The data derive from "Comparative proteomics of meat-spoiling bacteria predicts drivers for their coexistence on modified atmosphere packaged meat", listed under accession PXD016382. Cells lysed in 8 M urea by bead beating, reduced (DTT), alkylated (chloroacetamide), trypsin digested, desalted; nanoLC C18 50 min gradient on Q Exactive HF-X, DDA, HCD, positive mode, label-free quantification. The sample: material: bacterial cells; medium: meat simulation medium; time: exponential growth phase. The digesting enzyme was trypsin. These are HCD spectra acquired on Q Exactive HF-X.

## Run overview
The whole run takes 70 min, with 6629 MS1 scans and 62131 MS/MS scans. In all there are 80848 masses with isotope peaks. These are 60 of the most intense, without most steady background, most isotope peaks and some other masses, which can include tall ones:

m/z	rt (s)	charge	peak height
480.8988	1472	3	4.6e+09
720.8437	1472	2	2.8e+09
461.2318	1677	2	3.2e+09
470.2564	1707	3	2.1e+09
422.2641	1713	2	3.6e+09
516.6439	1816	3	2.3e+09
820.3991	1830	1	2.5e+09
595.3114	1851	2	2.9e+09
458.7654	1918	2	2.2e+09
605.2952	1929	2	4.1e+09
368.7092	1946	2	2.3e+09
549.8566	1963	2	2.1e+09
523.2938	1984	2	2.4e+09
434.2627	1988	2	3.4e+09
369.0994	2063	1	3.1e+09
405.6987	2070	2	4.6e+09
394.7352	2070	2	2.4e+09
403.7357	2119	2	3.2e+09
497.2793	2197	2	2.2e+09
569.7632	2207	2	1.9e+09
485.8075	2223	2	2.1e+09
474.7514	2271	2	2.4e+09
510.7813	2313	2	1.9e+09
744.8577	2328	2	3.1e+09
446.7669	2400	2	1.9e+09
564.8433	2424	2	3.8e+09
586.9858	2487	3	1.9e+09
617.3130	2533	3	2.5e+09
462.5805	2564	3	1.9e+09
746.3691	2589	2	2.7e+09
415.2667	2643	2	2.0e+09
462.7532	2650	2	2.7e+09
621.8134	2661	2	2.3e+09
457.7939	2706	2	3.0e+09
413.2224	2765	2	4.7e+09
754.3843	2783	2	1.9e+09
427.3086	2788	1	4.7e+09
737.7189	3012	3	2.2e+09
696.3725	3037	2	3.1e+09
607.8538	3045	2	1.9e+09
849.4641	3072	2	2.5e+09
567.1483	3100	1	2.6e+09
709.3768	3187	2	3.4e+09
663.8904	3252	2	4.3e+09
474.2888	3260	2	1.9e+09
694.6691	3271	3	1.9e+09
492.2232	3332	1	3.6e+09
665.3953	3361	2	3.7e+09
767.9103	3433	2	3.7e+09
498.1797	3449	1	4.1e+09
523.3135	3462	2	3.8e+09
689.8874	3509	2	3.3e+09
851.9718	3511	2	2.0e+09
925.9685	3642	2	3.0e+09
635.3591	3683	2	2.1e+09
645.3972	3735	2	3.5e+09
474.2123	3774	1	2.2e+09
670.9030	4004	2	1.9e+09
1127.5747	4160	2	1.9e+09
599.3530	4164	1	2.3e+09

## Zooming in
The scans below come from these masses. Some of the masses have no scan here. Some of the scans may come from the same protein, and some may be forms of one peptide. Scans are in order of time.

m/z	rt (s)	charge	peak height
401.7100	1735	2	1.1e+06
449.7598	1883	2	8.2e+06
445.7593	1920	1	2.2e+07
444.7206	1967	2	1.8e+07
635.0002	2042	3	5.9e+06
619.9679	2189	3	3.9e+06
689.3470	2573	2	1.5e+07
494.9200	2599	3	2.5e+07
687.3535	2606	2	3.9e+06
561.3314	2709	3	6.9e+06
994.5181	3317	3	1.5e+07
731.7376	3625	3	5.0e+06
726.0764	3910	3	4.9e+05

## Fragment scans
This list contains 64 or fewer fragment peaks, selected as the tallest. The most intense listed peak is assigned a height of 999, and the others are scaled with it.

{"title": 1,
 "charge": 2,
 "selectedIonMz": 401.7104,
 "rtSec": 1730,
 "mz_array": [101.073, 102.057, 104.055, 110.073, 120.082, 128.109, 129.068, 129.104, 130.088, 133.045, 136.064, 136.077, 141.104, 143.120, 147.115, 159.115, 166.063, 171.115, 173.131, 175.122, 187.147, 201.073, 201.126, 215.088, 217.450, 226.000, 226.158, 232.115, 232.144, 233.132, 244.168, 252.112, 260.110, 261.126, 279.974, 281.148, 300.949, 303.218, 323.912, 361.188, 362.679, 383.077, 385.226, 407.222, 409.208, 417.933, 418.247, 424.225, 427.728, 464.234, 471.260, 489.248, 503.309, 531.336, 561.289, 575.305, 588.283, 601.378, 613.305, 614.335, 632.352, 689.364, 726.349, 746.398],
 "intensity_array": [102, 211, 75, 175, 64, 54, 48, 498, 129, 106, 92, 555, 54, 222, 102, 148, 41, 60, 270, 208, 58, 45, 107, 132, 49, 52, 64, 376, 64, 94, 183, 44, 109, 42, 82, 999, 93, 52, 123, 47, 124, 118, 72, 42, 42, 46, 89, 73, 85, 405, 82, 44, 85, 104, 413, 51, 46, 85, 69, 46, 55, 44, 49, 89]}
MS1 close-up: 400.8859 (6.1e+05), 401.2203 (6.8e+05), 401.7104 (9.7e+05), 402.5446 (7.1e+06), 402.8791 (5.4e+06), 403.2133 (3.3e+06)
Proposed sequence: unassigned

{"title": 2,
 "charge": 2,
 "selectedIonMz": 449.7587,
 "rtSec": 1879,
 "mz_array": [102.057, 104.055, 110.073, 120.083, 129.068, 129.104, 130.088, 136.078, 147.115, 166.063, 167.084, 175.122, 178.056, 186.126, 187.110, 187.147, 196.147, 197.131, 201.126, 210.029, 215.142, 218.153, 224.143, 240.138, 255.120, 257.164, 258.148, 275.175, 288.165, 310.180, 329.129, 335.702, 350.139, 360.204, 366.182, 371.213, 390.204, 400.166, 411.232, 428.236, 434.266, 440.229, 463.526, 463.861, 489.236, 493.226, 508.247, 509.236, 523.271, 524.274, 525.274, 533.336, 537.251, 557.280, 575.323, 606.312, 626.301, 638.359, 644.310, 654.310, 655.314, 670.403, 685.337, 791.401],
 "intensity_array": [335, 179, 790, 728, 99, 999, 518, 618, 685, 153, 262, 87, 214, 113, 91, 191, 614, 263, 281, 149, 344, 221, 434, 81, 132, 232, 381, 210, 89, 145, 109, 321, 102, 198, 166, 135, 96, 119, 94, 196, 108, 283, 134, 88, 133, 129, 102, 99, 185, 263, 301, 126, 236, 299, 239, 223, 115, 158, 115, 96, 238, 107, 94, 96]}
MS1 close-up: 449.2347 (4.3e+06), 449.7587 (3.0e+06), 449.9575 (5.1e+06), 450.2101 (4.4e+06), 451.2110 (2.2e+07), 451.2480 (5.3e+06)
Proposed sequence: DIHVISSK
P(correct): 0.75
Other candidates: nothing close
Explained peaks: 110.073 = immonium H | 129.104 = y1-H2O | 130.088 = y1-NH3 | 147.115 = y1 | 201.126 = a2 | 335.702 = y6++ | 366.182 = b3 | 434.266 = y4 | 533.336 = y5 | 670.403 = y6

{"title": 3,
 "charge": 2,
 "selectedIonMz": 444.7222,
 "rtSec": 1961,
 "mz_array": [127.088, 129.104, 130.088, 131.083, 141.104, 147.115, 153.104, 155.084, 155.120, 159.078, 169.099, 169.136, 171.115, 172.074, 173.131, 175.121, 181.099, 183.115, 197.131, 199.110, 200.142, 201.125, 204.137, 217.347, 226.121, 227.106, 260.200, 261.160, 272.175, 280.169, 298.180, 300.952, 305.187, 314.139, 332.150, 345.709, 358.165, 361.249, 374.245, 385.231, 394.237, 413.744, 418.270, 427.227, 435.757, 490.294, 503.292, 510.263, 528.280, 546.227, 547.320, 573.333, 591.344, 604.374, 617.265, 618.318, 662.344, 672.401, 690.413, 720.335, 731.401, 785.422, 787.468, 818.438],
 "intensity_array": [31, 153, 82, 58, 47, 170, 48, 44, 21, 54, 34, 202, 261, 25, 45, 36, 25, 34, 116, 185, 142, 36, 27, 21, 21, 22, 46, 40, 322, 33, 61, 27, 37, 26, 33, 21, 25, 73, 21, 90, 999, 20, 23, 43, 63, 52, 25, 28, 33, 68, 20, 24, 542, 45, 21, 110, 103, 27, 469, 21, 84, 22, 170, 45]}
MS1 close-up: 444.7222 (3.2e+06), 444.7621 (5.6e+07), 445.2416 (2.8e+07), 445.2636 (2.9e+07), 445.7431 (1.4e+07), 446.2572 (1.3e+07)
Proposed sequence: no peptide assigned

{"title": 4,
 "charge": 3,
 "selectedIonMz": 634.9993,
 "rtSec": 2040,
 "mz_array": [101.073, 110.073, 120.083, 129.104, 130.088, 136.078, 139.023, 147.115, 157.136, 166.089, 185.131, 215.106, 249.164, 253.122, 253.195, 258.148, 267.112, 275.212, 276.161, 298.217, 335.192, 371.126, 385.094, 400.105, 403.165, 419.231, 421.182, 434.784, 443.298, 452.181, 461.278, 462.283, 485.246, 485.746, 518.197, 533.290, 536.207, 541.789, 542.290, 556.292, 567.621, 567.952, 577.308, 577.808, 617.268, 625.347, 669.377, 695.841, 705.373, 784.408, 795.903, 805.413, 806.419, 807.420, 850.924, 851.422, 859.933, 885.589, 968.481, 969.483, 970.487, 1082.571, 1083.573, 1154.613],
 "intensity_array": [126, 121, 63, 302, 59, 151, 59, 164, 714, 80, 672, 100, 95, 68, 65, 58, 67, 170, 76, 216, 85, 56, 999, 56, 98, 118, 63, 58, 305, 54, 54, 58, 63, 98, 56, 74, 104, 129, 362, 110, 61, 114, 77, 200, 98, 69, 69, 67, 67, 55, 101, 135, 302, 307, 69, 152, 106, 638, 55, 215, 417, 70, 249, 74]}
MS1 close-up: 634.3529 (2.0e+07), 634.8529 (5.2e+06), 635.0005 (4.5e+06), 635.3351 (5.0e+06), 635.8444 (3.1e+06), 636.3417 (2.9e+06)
Proposed sequence: AIQSLKEEGYDIHSQGK
P(correct): 0.99
Other candidates: nothing close
Explained peaks: 101.073 = immonium Q | 110.073 = immonium H | 129.104 = y1-H2O | 130.088 = y1-NH3 | 136.078 = immonium Y | 147.115 = y1 | 157.136 = a2 | 185.131 = b2 | 335.192 = y6++ | 419.231 = y4 | 556.292 = y5 | 669.377 = y6 | 695.841 = y12++ | 784.408 = y7 | 795.903 = y14++ | 850.924 = y15-H2O++ | 851.422 = y15-NH3++ | 859.933 = y15++

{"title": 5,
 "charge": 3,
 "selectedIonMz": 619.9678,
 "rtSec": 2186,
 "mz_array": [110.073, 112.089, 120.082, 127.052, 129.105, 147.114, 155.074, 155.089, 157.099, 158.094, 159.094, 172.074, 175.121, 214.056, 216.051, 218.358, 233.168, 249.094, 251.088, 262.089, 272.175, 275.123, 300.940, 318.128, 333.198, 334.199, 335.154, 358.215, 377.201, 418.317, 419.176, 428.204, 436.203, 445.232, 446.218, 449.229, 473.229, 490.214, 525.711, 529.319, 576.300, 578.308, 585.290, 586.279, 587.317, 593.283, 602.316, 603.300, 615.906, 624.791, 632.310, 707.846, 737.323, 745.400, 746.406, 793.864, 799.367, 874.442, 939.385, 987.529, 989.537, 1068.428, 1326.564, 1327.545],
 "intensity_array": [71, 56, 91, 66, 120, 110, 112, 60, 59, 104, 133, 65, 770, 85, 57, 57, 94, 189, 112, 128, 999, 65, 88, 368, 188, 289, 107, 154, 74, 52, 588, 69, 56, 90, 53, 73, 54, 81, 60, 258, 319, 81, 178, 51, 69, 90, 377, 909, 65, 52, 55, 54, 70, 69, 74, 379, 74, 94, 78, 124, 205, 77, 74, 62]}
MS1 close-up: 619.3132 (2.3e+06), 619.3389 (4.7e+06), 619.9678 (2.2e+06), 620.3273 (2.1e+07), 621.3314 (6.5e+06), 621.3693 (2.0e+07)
Proposed sequence: no reliable match

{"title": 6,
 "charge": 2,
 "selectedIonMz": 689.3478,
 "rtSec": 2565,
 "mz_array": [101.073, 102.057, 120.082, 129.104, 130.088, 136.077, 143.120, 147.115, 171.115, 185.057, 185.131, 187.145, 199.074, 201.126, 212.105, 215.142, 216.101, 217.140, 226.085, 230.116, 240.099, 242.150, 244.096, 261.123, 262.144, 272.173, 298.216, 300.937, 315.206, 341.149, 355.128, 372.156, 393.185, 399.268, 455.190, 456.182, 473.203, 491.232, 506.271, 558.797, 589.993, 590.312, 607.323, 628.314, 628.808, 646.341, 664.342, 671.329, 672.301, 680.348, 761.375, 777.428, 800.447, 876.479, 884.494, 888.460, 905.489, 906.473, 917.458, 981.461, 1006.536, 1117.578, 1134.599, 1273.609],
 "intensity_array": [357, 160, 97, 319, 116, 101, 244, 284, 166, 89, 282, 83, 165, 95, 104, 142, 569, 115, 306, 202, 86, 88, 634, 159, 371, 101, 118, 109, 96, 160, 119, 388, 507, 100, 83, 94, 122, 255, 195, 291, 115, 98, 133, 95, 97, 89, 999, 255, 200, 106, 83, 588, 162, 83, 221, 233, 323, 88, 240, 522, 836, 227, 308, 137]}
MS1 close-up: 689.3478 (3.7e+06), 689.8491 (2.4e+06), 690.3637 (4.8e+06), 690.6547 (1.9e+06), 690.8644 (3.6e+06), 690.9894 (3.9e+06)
Proposed sequence: NEQTQLGTIMDK
P(correct): 0.99
Other candidates: nothing close
Explained peaks: 101.073 = immonium Q | 102.057 = immonium E | 129.104 = y1-H2O | 130.088 = y1-NH3 | 143.120 = int LG-CO | 147.115 = y1 | 171.115 = int LG | 187.145 = int TI-CO | 212.105 = int QT-H2O | 215.142 = int TI | 216.101 = a2 | 226.085 = b2-H2O | 230.116 = int QT | 244.096 = b2 | 262.144 = y2 | 355.128 = b3-NH3 | 372.156 = b3 | 393.185 = y3 | 455.190 = b4-H2O | 456.182 = b4-NH3 | 473.203 = b4 | 506.271 = y4 | 558.797 = y10-H2O++ | 607.323 = y5 | 664.342 = y6 | 777.428 = y7 | 888.460 = y8-NH3 | 905.489 = y8 | 1006.536 = y9 | 1117.578 = y10-NH3 | 1134.599 = y10

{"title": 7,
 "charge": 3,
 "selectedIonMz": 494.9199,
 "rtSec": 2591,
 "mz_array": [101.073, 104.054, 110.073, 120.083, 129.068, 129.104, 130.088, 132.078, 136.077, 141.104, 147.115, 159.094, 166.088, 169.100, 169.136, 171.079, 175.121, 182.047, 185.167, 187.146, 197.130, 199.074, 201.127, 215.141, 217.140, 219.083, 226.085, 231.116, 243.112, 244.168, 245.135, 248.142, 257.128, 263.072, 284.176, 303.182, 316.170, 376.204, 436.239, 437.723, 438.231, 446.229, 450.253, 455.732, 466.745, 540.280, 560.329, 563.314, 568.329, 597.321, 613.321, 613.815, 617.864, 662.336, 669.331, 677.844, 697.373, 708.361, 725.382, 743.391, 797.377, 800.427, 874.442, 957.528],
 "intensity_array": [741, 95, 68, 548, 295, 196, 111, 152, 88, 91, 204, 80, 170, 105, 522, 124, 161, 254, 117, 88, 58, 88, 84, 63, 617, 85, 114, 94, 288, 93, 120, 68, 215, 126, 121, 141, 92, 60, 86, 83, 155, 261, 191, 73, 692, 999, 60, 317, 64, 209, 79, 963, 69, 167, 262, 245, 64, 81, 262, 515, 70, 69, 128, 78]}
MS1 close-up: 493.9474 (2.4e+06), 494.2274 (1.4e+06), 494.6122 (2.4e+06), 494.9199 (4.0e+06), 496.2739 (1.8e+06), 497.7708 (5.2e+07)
Proposed sequence: GAQFFGGRPEFGGR
P(correct): 0.99
Other candidates: nothing close
Explained peaks: 101.073 = a2 | 120.083 = immonium F | 129.068 = b2 | 175.121 = y1 | 257.128 = b3 | 436.239 = y4 | 438.231 = y8++ | 466.745 = y9++ | 540.280 = y10++ | 613.815 = y11++ | 662.336 = y6 | 669.331 = y12-NH3++ | 677.844 = y12++ | 800.427 = y7-H2O

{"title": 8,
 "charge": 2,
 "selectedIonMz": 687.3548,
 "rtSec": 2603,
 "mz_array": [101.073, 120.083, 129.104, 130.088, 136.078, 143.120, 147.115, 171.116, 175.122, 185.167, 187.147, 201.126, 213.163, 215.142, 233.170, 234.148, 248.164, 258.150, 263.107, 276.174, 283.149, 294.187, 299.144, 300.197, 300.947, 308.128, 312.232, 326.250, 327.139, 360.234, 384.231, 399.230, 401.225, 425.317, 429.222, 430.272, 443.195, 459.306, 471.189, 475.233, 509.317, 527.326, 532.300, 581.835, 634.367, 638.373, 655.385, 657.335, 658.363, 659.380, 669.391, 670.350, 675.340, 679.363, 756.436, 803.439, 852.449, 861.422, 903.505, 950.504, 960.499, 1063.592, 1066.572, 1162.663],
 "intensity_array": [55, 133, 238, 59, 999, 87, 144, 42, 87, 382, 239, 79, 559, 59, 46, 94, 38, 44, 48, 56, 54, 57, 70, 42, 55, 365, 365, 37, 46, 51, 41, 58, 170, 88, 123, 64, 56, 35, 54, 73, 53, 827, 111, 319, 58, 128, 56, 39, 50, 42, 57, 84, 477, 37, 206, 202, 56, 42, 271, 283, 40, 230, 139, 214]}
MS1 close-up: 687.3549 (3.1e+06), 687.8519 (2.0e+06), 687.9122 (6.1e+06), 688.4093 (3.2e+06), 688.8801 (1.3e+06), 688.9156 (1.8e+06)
Proposed sequence: SGYYFTQPPVSK
P(correct): 0.90
Other candidates: nothing close
Explained peaks: 101.073 = immonium Q | 120.083 = immonium F | 129.104 = y1-H2O | 130.088 = y1-NH3 | 136.078 = immonium Y | 147.115 = y1 | 234.148 = y2 | 294.187 = int PPV | 308.128 = b3 | 430.272 = y4 | 443.195 = a4 | 471.189 = b4 | 509.317 = y5-H2O | 527.326 = y5 | 655.385 = y6 | 756.436 = y7 | 903.505 = y8 | 1066.572 = y9
Further peaks fit a co-eluting peptide: VIVLFKPSSQEK/2 at m/z 687.91, with 213.163 = b2 | 312.232 = b3 | 425.317 = b4 | 675.340 = y6 | 803.439 = y7 | 950.504 = y8 | 1063.592 = y9 | 1162.663 = y10

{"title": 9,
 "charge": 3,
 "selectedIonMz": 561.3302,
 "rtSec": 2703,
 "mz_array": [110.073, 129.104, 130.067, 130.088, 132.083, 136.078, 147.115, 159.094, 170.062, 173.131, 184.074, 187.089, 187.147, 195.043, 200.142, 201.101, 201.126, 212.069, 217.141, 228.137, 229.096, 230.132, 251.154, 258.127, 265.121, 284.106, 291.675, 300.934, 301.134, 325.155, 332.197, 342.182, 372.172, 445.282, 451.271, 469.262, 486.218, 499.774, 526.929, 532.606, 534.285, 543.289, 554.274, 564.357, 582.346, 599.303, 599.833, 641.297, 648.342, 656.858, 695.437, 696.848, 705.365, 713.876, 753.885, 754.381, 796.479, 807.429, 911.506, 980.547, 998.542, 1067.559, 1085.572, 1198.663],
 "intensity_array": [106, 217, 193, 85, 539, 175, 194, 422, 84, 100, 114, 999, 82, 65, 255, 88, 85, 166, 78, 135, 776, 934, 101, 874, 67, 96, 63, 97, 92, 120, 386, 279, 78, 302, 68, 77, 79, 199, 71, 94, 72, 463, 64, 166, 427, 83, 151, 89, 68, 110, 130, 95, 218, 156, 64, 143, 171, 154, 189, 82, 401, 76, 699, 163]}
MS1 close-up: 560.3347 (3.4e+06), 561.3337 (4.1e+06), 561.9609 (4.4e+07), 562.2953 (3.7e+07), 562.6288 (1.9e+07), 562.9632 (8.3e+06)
Proposed sequence: HLTVLPTISSTNTVAK
P(correct): 0.90
Other candidates: nothing close
Explained peaks: 110.073 = immonium H | 129.104 = y1-H2O | 130.088 = y1-NH3 | 147.115 = y1 | 200.142 = y2-H2O | 201.126 = y2-NH3 | 251.154 = b2 | 451.271 = b4 | 564.357 = b5 | 807.429 = y8
Further peaks fit a co-eluting peptide: AWNNLSSDTIHIGQK/3 at m/z 561.96, with 258.127 = b2 | 332.197 = y3 | 372.172 = b3 | 445.282 = y4 | 486.218 = b4 | 582.346 = y5 | 599.303 = b5 | 796.479 = y7 | 911.506 = y8 | 998.542 = y9 | 1085.572 = y10 | 1198.663 = y11

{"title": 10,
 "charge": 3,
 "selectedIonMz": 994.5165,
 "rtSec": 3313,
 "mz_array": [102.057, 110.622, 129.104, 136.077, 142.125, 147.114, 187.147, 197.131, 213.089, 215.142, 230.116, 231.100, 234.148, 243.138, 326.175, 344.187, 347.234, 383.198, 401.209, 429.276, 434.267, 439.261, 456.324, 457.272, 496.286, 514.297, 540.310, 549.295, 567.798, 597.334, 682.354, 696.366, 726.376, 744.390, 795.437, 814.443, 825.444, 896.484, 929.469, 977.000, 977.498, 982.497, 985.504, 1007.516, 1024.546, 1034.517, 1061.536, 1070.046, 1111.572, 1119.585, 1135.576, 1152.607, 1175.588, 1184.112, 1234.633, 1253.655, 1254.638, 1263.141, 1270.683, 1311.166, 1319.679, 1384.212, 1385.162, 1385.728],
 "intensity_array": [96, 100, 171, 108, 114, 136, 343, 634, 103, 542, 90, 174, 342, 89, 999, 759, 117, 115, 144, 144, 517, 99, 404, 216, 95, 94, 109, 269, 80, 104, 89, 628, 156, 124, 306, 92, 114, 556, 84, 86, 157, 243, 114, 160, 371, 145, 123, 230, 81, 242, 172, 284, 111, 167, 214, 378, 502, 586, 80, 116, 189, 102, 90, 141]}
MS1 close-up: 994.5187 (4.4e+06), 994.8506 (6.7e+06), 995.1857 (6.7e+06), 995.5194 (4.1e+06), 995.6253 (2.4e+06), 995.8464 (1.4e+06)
Proposed sequence: LTELGTEVADKLDTNQTQQTVFDSLSK
P(correct): 0.99
Other candidates: nothing close
Explained peaks: 102.057 = immonium E | 129.104 = y1-H2O | 147.114 = y1 | 187.147 = a2 | 197.131 = b2-H2O | 213.089 = int TE-H2O | 215.142 = b2 | 230.116 = int QT | 231.100 = int TE | 234.148 = y2 | 243.138 = int EL | 326.175 = b3-H2O | 344.187 = b3 | 347.234 = y3 | 401.209 = int TELG | 429.276 = a4 | 434.267 = y4 | 439.261 = b4-H2O | 457.272 = b4 | 496.286 = b5-H2O | 514.297 = b5 | 549.295 = y5 | 567.798 = y10-H2O++ | 597.334 = b6-H2O | 682.354 = y12-H2O++ | 696.366 = y6 | 726.376 = b7-H2O | 744.390 = b7 | 795.437 = y7 | 825.444 = b8-H2O | 896.484 = y8 | 1007.516 = y9-NH3 | 1024.546 = y9 | 1061.536 = y19-NH3++ | 1070.046 = y19++ | 1119.585 = y20++ | 1135.576 = y10-NH3 | 1152.607 = y10 | 1175.588 = y21-NH3++ | 1184.112 = y21++ | 1234.633 = y22++ | 1253.655 = y11 | 1263.141 = y23++ | 1311.166 = y24-NH3++ | 1319.679 = y24++ | 1384.212 = y25++ | 1385.728 = b13

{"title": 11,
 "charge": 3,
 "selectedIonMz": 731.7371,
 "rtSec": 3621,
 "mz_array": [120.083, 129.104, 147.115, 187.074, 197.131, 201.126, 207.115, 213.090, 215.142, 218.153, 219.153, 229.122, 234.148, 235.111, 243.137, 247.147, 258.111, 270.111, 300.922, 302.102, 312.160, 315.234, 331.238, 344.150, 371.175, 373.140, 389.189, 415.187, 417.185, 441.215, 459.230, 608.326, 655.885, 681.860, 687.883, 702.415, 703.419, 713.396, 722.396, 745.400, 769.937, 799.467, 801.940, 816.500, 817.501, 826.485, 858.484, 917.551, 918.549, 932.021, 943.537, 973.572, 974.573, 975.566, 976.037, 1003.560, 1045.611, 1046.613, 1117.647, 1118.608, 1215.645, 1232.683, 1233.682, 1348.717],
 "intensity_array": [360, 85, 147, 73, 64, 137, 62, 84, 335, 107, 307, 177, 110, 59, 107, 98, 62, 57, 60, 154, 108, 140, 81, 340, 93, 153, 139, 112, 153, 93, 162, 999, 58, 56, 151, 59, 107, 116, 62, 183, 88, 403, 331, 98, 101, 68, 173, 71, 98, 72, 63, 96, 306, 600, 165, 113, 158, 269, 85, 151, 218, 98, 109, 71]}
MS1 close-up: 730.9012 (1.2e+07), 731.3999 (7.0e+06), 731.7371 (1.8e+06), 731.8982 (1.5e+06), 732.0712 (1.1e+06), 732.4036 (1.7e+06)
Proposed sequence: ELSFLLDM[+15.9949]RPQSLGELLSK as its M+1 isotope
P(correct): 0.90
Other candidates: nothing close
Explained peaks: 120.083 = immonium F | 129.104 = y1-H2O | 147.115 = y1 | 215.142 = a2 | 234.148 = y2 | 243.137 = b2 | 312.160 = b3-H2O | 459.230 = b4-H2O | 655.885 = y12-CH4SO++ | 687.883 = y12++ | 703.419 = b6 | 713.396 = y13-CH4SO++ | 745.400 = y13++ | 769.937 = y14-CH4SO++ | 801.940 = y14++ | 826.485 = y15-CH4SO++ | 858.484 = y15++ | 932.021 = y16++ | 974.573 = y9

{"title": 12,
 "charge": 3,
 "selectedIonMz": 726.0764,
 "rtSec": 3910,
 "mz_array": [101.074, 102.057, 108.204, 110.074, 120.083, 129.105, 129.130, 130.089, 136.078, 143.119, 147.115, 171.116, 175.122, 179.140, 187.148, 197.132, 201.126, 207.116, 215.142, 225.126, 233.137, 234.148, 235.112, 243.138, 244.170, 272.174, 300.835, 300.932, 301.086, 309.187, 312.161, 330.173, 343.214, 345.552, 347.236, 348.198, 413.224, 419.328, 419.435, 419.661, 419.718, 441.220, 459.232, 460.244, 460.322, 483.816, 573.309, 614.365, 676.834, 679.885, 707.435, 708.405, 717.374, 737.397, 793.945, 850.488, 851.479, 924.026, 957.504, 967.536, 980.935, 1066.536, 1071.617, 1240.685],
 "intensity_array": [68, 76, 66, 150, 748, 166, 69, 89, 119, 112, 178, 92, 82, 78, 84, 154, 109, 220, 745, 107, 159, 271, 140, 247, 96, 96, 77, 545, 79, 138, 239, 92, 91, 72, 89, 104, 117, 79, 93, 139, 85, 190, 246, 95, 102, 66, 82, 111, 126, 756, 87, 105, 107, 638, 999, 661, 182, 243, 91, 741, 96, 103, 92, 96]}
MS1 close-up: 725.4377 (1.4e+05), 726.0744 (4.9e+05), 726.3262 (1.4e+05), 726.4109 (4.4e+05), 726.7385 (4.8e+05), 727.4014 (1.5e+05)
Proposed sequence: ELSFLLDMRPQSLGELLSK
P(correct): 0.90
Other candidates: nothing close
Explained peaks: 101.074 = immonium Q | 102.057 = a1 | 120.083 = immonium F | 129.105 = y1-H2O | 130.089 = y1-NH3 | 143.119 = int LG-CO | 147.115 = y1 | 171.116 = int LG | 201.126 = int LS | 207.116 = int SF-CO | 215.142 = a2 | 225.126 = b2-H2O | 234.148 = y2 | 235.112 = int SF | 243.138 = b2 | 312.161 = b3-H2O | 330.173 = b3 | 347.236 = y3 | 348.198 = int LSF | 459.232 = b4-H2O | 460.322 = y4 | 614.365 = y11++ | 679.885 = y12++ | 737.397 = y13++ | 793.945 = y14++ | 850.488 = y15++ | 924.026 = y16++ | 967.536 = y17++ | 1071.617 = y10

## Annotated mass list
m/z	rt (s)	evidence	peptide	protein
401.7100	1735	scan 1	unknown	-
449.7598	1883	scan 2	DIHVISSK (uncertain)	birA, if the peptide is right
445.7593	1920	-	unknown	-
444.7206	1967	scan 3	unknown	-
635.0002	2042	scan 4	AIQSLKEEGYDIHSQGK	birA
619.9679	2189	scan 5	unknown	-
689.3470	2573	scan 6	NEQTQLGTIMDK	MarR family transcriptional regulator (A0AAW9JPI0)
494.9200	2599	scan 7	GAQFFGGRPEFGGR	MarR family transcriptional regulator (A0AAW9JPI0)
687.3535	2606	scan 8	SGYYFTQPPVSK	birA
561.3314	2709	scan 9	HLTVLPTISSTNTVAK	birA
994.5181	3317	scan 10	LTELGTEVADKLDTNQTQQTVFDSLSK	MarR family transcriptional regulator (A0AAW9JPI0)
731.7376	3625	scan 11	ELSFLLDM[+15.9949]RPQSLGELLSK as its M+1 isotope	MarR family transcriptional regulator (A0AAW9JPI0)
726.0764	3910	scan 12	ELSFLLDMRPQSLGELLSK	MarR family transcriptional regulator (A0AAW9JPI0)

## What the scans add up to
- Scans 4, 8 and 9: 3 peptides of Bifunctional ligase/repressor BirA (birA, A0AAW9K0D8). These scans cover residues 39-67 and 82-97 of its 329 residues. Scan 2 may belong here too.
- Scans 6, 7, 10, 11 and 12: 4 peptides of MarR family transcriptional regulator (RAK27_07735, A0AAW9JPI0). These scans cover residues 64-82, 105-143 and 182-195 of its 231 residues.